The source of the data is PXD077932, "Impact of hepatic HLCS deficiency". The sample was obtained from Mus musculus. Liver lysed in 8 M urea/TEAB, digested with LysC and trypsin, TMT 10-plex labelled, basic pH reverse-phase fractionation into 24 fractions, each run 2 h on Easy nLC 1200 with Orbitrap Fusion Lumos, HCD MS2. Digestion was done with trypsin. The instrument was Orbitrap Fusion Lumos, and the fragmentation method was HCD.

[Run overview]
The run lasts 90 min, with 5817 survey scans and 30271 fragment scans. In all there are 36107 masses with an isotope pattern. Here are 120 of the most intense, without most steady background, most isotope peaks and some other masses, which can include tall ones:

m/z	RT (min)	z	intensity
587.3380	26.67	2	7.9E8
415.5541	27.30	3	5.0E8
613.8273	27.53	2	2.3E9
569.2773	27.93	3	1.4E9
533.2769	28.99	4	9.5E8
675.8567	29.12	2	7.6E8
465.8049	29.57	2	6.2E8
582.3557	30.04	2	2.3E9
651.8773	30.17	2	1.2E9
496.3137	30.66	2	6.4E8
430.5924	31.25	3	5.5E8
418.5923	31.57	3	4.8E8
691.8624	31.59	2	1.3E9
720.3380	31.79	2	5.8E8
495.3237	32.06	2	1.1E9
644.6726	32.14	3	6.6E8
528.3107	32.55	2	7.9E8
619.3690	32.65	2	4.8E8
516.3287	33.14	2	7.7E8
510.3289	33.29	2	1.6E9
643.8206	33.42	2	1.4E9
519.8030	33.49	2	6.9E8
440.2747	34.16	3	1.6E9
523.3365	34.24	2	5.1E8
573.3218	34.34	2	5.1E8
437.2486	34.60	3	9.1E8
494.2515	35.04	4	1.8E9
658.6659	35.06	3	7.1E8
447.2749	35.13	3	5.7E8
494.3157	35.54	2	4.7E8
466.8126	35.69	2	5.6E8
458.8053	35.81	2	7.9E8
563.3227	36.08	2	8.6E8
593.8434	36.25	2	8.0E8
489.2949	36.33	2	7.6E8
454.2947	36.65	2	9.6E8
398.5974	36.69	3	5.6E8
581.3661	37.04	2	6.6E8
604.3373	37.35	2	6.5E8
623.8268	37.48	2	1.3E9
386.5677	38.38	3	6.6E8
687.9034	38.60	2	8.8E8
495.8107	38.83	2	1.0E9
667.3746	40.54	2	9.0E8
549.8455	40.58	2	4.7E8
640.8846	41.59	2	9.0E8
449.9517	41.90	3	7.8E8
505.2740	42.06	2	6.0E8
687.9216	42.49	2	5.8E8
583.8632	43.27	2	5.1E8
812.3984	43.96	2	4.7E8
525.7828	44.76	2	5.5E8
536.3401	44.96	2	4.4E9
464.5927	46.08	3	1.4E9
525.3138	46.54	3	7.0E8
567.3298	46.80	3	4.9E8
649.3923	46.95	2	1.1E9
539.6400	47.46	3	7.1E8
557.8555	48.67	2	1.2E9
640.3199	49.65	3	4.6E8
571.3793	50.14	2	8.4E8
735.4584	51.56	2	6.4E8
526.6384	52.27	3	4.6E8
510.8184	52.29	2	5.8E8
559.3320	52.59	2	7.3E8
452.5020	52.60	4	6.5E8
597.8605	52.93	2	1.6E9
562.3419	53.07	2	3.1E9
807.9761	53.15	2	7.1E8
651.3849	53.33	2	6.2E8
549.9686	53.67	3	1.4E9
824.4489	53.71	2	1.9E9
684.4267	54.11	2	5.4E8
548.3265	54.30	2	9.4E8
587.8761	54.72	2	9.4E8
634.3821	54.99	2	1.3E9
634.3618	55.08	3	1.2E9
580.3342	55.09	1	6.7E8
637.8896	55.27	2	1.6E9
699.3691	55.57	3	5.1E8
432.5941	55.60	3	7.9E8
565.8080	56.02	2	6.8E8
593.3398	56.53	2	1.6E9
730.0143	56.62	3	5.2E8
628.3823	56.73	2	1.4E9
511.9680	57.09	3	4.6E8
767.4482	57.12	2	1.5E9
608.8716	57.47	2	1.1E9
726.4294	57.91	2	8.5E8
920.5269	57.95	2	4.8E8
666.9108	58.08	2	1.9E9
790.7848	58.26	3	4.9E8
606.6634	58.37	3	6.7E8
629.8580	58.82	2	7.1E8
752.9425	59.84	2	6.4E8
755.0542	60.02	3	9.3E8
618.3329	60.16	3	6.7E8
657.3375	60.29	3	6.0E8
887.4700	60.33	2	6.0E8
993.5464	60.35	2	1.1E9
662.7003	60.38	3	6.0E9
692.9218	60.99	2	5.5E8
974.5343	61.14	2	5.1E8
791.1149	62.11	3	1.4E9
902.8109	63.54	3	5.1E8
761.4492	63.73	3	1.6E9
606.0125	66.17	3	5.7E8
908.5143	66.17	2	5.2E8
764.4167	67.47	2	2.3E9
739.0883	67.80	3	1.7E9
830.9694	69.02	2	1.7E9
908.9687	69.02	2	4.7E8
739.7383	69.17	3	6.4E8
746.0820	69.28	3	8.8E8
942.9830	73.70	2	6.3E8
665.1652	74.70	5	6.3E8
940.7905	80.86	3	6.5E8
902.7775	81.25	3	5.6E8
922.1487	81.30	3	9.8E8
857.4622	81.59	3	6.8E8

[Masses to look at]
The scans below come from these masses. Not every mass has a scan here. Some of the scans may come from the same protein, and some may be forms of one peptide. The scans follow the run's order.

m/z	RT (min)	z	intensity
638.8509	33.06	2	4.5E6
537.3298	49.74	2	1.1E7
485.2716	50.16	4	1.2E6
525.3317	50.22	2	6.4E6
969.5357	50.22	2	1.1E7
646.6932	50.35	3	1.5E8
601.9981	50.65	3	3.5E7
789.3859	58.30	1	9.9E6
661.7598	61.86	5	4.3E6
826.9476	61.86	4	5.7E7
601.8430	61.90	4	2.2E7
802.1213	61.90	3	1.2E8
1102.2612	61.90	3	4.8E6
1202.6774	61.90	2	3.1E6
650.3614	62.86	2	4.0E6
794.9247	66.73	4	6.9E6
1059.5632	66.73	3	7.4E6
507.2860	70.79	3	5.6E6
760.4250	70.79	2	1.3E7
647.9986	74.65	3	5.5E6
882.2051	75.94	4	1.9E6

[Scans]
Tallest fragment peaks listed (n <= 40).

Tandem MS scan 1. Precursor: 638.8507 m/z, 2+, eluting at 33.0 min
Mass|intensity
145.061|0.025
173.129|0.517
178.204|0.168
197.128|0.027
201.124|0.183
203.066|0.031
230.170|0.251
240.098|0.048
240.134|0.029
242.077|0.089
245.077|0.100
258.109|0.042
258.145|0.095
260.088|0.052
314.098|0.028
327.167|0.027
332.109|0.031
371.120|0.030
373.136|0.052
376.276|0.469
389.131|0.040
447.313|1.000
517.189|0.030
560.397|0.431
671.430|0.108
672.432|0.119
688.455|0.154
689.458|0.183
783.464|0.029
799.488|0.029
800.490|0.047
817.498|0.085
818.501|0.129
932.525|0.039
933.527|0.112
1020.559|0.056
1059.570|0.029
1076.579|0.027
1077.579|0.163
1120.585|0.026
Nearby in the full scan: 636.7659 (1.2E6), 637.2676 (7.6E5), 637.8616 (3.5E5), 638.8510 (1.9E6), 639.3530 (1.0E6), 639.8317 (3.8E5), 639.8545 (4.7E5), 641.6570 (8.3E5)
Fragment ions:
y1 376.276
y2 447.313
y3 560.397
y4 688.455
y5 817.498
y6 932.525
y8 1076.579
b2 201.124
b3 258.145
y4-NH3 671.430
y5-H2O 799.488
b3-H2O 240.134
b4-H2O 327.167
a2 173.129
internal GS 145.061
internal SD 203.066
internal EQ-H2O 240.098
internal GSD-H2O 242.077
internal DE 245.077
internal EQ 258.109
internal GSD 260.088
internal SDE-H2O 314.098
internal SDE 332.109
internal DEQ 373.136
internal GSDE 389.131
cleaved tag 230.170
Candidate peptides:
  SLGSDEQIAK(tmt) (0.99)
Source protein: Peroxisomal acyl-coenzyme A oxidase 2 (Acox2, Q9QXD1)

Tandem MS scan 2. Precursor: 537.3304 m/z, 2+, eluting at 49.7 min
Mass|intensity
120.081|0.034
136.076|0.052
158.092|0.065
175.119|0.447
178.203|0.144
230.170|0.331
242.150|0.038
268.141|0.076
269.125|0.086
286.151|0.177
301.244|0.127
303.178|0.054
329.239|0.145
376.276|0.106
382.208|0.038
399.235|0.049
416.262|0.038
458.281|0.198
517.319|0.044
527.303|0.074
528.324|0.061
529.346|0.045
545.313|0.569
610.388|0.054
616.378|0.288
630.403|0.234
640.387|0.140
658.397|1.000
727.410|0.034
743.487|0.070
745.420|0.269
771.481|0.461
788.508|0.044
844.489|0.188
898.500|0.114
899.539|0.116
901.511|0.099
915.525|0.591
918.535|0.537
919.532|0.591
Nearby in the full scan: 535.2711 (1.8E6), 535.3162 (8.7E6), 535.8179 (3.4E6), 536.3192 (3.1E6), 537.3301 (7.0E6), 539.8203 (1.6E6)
Fragment ions:
y1 175.119
y2 303.178
y3 416.262
y4 529.346
y5 616.378
y6 745.420
b1 329.239
b2 458.281
b3 545.313
b4 658.397
b5 771.481
b6 899.539
y1-NH3 158.092
y2-NH3 286.151
y3-NH3 399.235
y6-H2O 727.410
b3-H2O 527.303
b4-H2O 640.387
a1 301.244
a3 517.319
a4 630.403
a5 743.487
p-H2O²⁺ 528.324
internal IQ 242.150
cleaved tag 230.170
Candidate peptides:
  (tmt)-VESLIQR (0.99)
Source protein: Peroxisomal acyl-coenzyme A oxidase 2 (Acox2, Q9QXD1)

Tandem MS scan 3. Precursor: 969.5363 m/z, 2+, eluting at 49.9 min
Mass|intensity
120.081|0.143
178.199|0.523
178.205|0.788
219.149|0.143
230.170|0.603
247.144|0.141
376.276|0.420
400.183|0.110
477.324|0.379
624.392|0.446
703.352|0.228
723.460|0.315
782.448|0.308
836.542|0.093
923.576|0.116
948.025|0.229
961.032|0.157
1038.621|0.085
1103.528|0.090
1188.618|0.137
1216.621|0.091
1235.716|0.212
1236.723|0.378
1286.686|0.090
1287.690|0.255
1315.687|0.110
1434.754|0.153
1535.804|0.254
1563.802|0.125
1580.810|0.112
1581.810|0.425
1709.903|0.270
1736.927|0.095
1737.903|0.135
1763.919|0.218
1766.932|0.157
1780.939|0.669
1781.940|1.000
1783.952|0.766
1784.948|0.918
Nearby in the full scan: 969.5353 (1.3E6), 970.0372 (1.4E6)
Fragment ions:
y1 376.276
y2 477.324
y3 624.392
y4 723.460
y5 836.542
y6 923.576
y9 1235.716
b2 247.144
b6 703.352
a2 219.149
internal PTNS 400.183
imm(F) 120.081
cleaved tag 230.170
Candidate peptides:
  VFEGNRPTNSIVFTK(tmt) (0.99)
Source protein: Glucose-6-phosphate isomerase (Gpi, P06745)

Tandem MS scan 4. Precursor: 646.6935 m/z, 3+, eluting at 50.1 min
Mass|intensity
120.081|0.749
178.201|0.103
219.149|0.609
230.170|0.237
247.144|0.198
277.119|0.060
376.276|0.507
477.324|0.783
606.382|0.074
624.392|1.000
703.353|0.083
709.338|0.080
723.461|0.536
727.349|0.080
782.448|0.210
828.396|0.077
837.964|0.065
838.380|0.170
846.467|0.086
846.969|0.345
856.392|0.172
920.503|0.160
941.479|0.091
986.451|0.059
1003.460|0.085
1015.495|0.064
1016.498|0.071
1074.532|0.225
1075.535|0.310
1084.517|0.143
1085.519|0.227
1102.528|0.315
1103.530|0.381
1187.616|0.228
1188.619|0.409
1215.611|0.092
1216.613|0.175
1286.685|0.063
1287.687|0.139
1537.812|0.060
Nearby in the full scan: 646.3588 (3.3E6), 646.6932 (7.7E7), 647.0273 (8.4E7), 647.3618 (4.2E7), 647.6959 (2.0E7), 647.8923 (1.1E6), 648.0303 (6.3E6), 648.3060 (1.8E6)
Same neutral mass as scan 3, at another charge and at about the same time. Recurring here: that scan's b2, b6, y1, y2, y3 and y4.
Fragment ions:
y1 376.276
y2 477.324
y3 624.392
y4 723.461
y13²⁺ 846.467
b2 247.144
b6 703.353
b9 1015.495
b10 1102.528
b11 1215.611
y3-H2O 606.382
b10-H2O 1084.517
a2 219.149
a10 1074.532
a11 1187.616
internal FE 277.119
imm(F) 120.081
cleaved tag 230.170
b9 iso1 1016.498
b10 iso1 1103.530
Candidate peptides:
  VFEGNRPTNSIVFTK(tmt) (0.99)
Source protein: Glucose-6-phosphate isomerase (Gpi, P06745)

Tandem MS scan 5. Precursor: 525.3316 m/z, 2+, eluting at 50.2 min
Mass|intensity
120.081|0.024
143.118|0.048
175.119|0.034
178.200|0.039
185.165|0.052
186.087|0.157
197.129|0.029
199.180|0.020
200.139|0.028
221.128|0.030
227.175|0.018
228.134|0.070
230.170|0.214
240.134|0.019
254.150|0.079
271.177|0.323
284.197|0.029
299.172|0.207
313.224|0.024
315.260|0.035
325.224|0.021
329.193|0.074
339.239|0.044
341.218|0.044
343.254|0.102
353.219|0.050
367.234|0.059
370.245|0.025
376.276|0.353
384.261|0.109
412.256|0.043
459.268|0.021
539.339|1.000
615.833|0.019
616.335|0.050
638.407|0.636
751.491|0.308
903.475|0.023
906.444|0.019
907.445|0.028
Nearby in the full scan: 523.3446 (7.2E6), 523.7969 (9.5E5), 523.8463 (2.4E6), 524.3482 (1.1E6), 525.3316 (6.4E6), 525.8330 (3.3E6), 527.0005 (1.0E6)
Fragment ions:
y1 376.276
y2 539.339
y3 638.407
y4 751.491
b3 186.087
b4 299.172
b5 412.256
a4 271.177
a5 384.261
internal LL-CO 199.180
internal LL 227.175
internal GGL 228.134
internal GLL 284.197
internal GGLL 341.218
cleaved tag 230.170
Candidate peptides:
  AGGLLVYK(tmt) (0.99)
Source protein: Alpha-N-acetylglucosaminidase (Naglu, O88325)

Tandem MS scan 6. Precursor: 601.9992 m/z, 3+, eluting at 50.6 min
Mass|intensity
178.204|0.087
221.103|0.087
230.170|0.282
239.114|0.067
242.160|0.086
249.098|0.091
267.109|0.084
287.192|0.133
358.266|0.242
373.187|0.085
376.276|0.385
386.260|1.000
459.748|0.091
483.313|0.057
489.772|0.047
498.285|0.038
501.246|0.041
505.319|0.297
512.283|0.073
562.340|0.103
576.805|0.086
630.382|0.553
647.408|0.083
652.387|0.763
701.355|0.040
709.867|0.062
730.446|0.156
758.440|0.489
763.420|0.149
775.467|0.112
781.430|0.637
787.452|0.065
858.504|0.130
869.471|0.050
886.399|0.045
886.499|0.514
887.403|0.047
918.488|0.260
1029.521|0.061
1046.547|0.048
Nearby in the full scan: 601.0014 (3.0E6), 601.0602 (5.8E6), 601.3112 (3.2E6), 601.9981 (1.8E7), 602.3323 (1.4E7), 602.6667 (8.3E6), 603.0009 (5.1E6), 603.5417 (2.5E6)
Fragment ions:
y1 376.276
y2 505.319
y3 652.387
y4 781.430
y5 918.488
y5²⁺ 459.748
y6 1046.547
y9²⁺ 709.867
b1 287.192
b2 386.260
b3 483.313
b4 630.382
b5 758.440
b6 886.499
b7²⁺ 512.283
b8²⁺ 576.805
y4-H2O 763.420
y6-NH3 1029.521
y9-NH3²⁺ 701.355
b6-NH3 869.471
a2 358.266
a5 730.446
a6 858.504
internal HE-CO 239.114
internal HE-H2O 249.098
internal HE 267.109
internal PFQ 373.187
internal PFQQ 501.246
cleaved tag 230.170
Candidate peptides:
  (tmt)-GVPFQQHEFEK(tmt) (0.99)
Source protein: Alpha-N-acetylglucosaminidase (Naglu, O88325)

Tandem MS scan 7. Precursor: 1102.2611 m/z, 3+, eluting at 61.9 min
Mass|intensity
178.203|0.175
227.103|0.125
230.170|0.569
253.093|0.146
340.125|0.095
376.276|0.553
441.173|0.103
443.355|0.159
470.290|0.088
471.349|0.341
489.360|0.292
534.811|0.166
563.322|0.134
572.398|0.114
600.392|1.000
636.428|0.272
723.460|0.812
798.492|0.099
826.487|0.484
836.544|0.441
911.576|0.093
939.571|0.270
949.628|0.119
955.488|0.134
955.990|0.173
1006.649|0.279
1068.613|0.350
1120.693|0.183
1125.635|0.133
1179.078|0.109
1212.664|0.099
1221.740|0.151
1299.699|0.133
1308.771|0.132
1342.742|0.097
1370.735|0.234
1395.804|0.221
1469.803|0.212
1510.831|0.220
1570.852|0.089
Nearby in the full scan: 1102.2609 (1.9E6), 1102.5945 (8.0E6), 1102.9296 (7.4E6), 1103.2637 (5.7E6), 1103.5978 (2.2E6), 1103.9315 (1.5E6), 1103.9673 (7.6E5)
Fragment ions:
y1 376.276
y2 489.360
y3 636.428
y4 723.460
y5 836.544
y6 949.628
y7 1006.649
y8 1120.693
y9 1221.740
y10 1308.771
y11 1395.804
y12 1510.831
b2 471.349
b3 600.392
b5 826.487
b6 939.571
b6²⁺ 470.290
b7 1068.613
b7²⁺ 534.811
b8 1125.635
b8²⁺ 563.322
b9 1212.664
b10 1299.699
b11 1370.735
b12 1469.803
b13 1570.852
b16²⁺ 955.488
a2 443.355
a3 572.398
a5 798.492
a6 911.576
a11 1342.742
internal EP 227.103
internal HD 253.093
internal SHD 340.125
internal TSHD 441.173
cleaved tag 230.170
b16²⁺ iso1 955.990
Candidate peptides:
  K(tmt)IEPELEGSSAVTSHDSSTNGLISFIK(tmt) (0.98)
Source protein: Glucose-6-phosphate isomerase (Gpi, P06745)

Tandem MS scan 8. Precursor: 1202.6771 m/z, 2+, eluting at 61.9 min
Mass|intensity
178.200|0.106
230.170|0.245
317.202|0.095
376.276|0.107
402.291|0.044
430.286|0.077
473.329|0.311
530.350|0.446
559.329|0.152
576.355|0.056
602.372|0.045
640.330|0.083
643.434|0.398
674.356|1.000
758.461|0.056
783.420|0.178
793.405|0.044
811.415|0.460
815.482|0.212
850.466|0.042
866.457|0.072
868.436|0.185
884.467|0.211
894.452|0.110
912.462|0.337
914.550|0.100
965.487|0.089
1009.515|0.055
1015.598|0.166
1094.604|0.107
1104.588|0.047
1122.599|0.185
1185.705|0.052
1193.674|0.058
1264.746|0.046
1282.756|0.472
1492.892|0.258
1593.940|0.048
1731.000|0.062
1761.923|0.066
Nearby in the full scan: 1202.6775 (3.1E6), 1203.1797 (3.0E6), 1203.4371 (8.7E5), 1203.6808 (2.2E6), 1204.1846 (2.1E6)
Fragment ions:
y1 376.276
y2 473.329
y3 530.350
y4 643.434
y5 758.461
y6 815.482
y7 914.550
y8 1015.598
y10 1185.705
y11 1282.756
y13 1492.892
y14 1593.940
y15 1731.000
b1 317.202
b2 430.286
b3 559.329
b4 674.356
b5 811.415
b6 912.462
b7 1009.515
b8 1122.599
b15 1761.923
y11-H2O 1264.746
b5-H2O 793.405
b6-H2O 894.452
b8-H2O 1104.588
a2 402.291
a5 783.420
a6 884.467
a8 1094.604
p-H2O²⁺ 1193.674
cleaved tag 230.170
Candidate peptides:
  (tmt)-SLEDHTPLPGITVGDIGPK(tmt) (0.99)
Source protein: Peroxisomal acyl-coenzyme A oxidase 2 (Acox2, Q9QXD1)

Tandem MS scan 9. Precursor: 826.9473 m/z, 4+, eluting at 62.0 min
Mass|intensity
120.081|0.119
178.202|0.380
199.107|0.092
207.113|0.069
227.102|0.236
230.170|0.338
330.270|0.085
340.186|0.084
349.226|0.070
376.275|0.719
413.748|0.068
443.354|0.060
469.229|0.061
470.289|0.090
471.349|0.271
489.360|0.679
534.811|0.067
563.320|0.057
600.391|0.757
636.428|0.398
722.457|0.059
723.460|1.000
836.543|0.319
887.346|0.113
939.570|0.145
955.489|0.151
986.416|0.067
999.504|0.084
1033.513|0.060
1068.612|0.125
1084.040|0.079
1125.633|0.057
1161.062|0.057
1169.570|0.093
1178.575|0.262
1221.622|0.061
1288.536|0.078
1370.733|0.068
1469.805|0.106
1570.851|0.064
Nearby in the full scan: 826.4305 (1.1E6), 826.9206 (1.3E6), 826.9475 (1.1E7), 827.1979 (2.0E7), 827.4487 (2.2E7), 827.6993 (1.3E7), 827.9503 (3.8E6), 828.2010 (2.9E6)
Same neutral mass as scan 7, in a different charge state and at about the same time. A modification may sit on another residue here, which would move the fragments between the two sites. The peaks in common include scan 7's b12, b13, b16²⁺, y1, y2, y3, y4 and y5.
Fragment ions:
y1 376.275
y2 489.360
y3 636.428
y4 723.460
y5 836.543
b2 471.349
b3 600.391
b4²⁺ 349.226
b5²⁺ 413.748
b6 939.570
b6²⁺ 470.289
b7 1068.612
b7²⁺ 534.811
b8 1125.633
b8²⁺ 563.320
b11 1370.733
b12 1469.805
b13 1570.851
b16²⁺ 955.489
b21²⁺ 1178.575
b18-H2O²⁺ 1033.513
b19-H2O²⁺ 1084.040
b21-H2O²⁺ 1169.570
a1 330.270
a2 443.354
internal EP-CO 199.107
internal EP 227.102
internal IEP 340.186
internal IEPE 469.229
imm(F) 120.081
cleaved tag 230.170
Candidate peptides:
  (tmt)-KIEPELEGSSAVTSHDSSTNGLISFIK(tmt) (0.65)
  K(tmt)IEPELEGSSAVTSHDSSTNGLISFIK(tmt) (0.35)
Source protein: Glucose-6-phosphate isomerase (Gpi, P06745)

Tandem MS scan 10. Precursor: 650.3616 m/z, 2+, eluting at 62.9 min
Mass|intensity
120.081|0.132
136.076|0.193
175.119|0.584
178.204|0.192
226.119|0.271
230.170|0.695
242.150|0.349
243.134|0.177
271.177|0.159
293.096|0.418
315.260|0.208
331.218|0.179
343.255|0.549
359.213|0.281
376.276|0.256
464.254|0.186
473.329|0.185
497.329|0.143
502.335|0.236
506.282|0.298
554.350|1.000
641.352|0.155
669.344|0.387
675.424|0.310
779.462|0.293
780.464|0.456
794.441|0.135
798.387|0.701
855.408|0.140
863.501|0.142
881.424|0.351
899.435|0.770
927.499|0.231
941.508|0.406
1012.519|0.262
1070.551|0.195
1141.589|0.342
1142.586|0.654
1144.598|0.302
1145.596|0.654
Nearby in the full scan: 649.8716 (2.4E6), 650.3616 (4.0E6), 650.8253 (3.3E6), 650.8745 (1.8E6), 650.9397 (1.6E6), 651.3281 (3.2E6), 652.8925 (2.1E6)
Fragment ions:
y1 175.119
y4 502.335
y6 794.441
y7 941.508
b1 359.213
b2 506.282
b3 669.344
b4 798.387
b5 899.435
b6 1012.519
y2-NH3 271.177
b5-H2O 881.424
a1 331.218
p-H2O²⁺ 641.352
imm(F) 120.081
imm(Y) 136.076
cleaved tag 230.170
Candidate peptides:
  (tmt)-EFYETLLR (0.99)
Source protein: Kynurenine formamidase (Afmid, Q8K4H1)

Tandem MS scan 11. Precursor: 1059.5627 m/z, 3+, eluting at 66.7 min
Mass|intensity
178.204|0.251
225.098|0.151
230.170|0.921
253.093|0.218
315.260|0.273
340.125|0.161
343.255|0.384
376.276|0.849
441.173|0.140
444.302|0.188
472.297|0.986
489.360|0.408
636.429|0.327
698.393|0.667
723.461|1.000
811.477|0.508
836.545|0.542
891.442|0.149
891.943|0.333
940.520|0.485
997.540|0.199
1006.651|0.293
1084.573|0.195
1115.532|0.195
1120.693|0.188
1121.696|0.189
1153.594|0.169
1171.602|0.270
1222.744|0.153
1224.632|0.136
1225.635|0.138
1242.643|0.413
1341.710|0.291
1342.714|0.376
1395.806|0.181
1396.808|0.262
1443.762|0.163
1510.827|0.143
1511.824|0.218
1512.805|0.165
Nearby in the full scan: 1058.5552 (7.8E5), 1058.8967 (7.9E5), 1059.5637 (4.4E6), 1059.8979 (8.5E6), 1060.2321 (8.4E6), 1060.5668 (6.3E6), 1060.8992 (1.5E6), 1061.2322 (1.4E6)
Relative to scan 7, the neutral mass is about 128.10 Da lighter. The peaks in common include scan 7's y2, y3, y4, y5, y7, y8, y11 and y12. Moved by the same mass: scan 7's b2 to 343.255 (b1 here), b3 to 472.297 (b2 here), b5 to 698.393 (b4 here), b6 to 811.477 (b5 here), b7 to 940.520 (b6 here).
Fragment ions:
y1 376.276
y2 489.360
y3 636.429
y4 723.461
y5 836.545
y7 1006.651
y8 1120.693
y11 1395.806
y12 1510.827
b1 343.255
b2 472.297
b4 698.393
b5 811.477
b6 940.520
b7 997.540
b8 1084.573
b9 1171.602
b10 1242.643
b11 1341.710
b15²⁺ 891.442
b9-H2O 1153.594
b10-H2O 1224.632
a1 315.260
a2 444.302
internal SH 225.098
internal HD 253.093
internal SHD 340.125
internal TSHD 441.173
cleaved tag 230.170
y8 iso1 1121.696
b10-H2O iso1 1225.635
b11 iso1 1342.714
y11 iso1 1396.808
y12 iso1 1511.824
Candidate peptides:
  (tmt)-IEPELEGSSAVTSHDSSTNGLISFIK(tmt) (0.99)
Source protein: Glucose-6-phosphate isomerase (Gpi, P06745)

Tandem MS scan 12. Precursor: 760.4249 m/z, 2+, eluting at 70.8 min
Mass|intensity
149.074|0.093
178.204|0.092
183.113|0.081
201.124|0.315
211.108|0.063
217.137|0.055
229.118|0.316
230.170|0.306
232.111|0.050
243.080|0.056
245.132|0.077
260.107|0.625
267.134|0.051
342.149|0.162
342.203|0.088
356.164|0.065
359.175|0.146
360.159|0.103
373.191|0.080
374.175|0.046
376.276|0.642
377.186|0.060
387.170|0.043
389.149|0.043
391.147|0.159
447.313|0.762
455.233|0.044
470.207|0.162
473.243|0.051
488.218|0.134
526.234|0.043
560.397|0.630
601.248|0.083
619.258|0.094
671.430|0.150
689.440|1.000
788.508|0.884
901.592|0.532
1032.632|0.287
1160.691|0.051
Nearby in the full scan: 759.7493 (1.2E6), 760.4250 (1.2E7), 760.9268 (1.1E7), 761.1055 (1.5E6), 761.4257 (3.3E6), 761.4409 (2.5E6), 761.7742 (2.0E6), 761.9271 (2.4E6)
Fragment ions:
y1 376.276
y2 447.313
y3 560.397
y4 689.440
y5 788.508
y6 901.592
y7 1032.632
y8 1160.691
b2 229.118
b3 360.159
b4 488.218
b5 619.258
y4-H2O 671.430
b2-H2O 211.108
b3-H2O 342.149
b4-H2O 470.207
b5-H2O 601.248
a2 201.124
internal ML-CO 217.137
internal MQ-CO 232.111
internal ML 245.132
internal MQ 260.107
internal LVE 342.203
internal VMQ 359.175
internal QML 373.191
internal MQM 391.147
internal MLVE 473.243
cleaved tag 230.170
Candidate peptides:
  EVMQMLVELAK(tmt) (0.99)
Source protein: Glucose-6-phosphate isomerase (Gpi, P06745)

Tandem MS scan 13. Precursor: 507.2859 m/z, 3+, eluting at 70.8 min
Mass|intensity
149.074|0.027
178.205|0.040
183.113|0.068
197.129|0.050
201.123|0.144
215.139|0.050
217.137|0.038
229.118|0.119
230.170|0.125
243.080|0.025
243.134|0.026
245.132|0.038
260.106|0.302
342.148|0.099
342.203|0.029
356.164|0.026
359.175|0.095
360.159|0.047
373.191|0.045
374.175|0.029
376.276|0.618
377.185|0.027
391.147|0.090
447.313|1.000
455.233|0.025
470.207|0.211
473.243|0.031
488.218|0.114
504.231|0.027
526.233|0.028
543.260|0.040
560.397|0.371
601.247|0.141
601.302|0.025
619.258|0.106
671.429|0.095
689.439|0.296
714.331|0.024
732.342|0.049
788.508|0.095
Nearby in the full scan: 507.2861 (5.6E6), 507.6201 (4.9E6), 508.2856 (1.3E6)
The same neutral mass as scan 12, at another charge and at about the same time. The peaks in common include scan 12's b3, b4, b5, y1, y2, y3, y4 and y5.
Fragment ions:
y1 376.276
y2 447.313
y3 560.397
y4 689.439
y5 788.508
b2 229.118
b3 360.159
b4 488.218
b5 619.258
b6 732.342
y4-H2O 671.429
b3-H2O 342.148
b4-H2O 470.207
b5-H2O 601.247
b6-H2O 714.331
a2 201.123
internal EL-CO 215.139
internal ML-CO 217.137
internal EL 243.134
internal ML 245.132
internal MQ 260.106
internal LVE 342.203
internal VMQ 359.175
internal QML 373.191
internal MQM 391.147
internal MLVE 473.243
internal MQML 504.231
cleaved tag 230.170
Candidate peptides:
  EVMQMLVELAK(tmt) (0.99)
Source protein: Glucose-6-phosphate isomerase (Gpi, P06745)

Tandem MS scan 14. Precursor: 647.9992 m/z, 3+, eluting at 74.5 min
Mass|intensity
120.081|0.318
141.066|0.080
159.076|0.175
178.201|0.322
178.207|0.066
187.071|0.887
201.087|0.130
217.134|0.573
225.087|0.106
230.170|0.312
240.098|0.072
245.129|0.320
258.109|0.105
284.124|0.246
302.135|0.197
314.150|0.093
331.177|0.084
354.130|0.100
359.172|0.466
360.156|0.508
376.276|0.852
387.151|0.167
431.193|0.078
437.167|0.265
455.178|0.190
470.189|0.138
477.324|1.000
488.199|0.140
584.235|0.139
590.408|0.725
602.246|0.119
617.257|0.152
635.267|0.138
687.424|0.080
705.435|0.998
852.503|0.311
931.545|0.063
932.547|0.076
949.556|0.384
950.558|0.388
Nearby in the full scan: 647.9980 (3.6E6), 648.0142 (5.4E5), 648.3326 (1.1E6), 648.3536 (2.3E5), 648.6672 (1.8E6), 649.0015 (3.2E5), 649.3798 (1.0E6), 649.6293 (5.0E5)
Fragment ions: no assignments
Candidate peptides: unknown

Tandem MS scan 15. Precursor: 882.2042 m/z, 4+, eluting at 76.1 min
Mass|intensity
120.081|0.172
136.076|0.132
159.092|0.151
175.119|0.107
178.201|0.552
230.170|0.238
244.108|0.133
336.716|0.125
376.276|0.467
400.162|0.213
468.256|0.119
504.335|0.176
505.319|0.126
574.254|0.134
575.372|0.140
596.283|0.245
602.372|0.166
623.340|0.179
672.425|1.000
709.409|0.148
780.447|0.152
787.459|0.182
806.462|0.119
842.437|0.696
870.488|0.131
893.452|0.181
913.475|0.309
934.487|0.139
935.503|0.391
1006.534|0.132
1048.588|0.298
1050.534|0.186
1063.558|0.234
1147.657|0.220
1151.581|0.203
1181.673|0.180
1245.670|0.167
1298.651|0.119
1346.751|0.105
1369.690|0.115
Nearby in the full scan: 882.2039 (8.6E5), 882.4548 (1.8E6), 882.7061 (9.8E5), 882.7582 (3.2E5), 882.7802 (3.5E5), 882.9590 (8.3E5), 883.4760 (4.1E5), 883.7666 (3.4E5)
Fragment ions:
y1 376.276
y2 504.335
y3 575.372
y4 672.425
y4²⁺ 336.716
y5 787.459
y6 934.487
y9 1245.670
y9²⁺ 623.340
b3 400.162
b5 596.283
b8 893.452
b9 1006.534
b10 1063.558
y6-CH4SO 870.488
y9-CH4SO 1181.673
internal GW 244.108
internal PTIM(ox)D 574.254
imm(F) 120.081
imm(Y) 136.076
imm(W) 159.092
cleaved tag 230.170
Candidate peptides:
  DFHPVPSIIGINNDEYGWILPTIM(ox)DPAQK(tmt) (0.90)
Source protein: Pyrethroid hydrolase Ces2e (Ces2e, Q8BK48)

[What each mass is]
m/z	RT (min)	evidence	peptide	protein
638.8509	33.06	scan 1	SLGSDEQIAK(tmt)	Acox2
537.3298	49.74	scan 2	(tmt)-VESLIQR	Acox2
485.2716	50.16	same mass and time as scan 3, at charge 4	VFEGNRPTNSIVFTK(tmt)	Gpi
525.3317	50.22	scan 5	AGGLLVYK(tmt)	Naglu
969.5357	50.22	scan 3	VFEGNRPTNSIVFTK(tmt)	Gpi
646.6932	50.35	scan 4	VFEGNRPTNSIVFTK(tmt)	Gpi
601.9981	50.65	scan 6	(tmt)-GVPFQQHEFEK(tmt)	Naglu
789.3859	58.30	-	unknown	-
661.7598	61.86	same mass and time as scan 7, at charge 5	K(tmt)IEPELEGSSAVTSHDSSTNGLISFIK(tmt)	Gpi
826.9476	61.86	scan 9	(tmt)-KIEPELEGSSAVTSHDSSTNGLISFIK(tmt) (site uncertain)	Gpi
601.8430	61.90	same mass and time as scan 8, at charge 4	(tmt)-SLEDHTPLPGITVGDIGPK(tmt)	Acox2
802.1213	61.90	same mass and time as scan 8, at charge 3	(tmt)-SLEDHTPLPGITVGDIGPK(tmt)	Acox2
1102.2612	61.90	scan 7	K(tmt)IEPELEGSSAVTSHDSSTNGLISFIK(tmt)	Gpi
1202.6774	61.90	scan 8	(tmt)-SLEDHTPLPGITVGDIGPK(tmt)	Acox2
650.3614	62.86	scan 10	(tmt)-EFYETLLR	Afmid
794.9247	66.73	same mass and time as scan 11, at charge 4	(tmt)-IEPELEGSSAVTSHDSSTNGLISFIK(tmt)	Gpi
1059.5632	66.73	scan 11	(tmt)-IEPELEGSSAVTSHDSSTNGLISFIK(tmt)	Gpi
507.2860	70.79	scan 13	EVMQMLVELAK(tmt)	Gpi
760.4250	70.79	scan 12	EVMQMLVELAK(tmt)	Gpi
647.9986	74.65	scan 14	unknown	-
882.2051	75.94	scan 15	DFHPVPSIIGINNDEYGWILPTIM(ox)DPAQK(tmt)	Ces2e

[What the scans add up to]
- Scans 1, 2 and 8: 3 peptides of Peroxisomal acyl-coenzyme A oxidase 2 (Acox2, Q9QXD1). These scans cover residues 53-59, 128-137 and 226-244 of its 681 residues.
- Scans 3, 4, 7, 9, 11, 12 and 13: 4 peptides of Glucose-6-phosphate isomerase (Gpi, P06745). These scans cover residues 63-73, 467-481 and 524-550 of its 558 residues.
- Scans 5 and 6: 2 peptides of Alpha-N-acetylglucosaminidase (Naglu, O88325). These scans cover residues 592-599 and 687-697 of its 739 residues.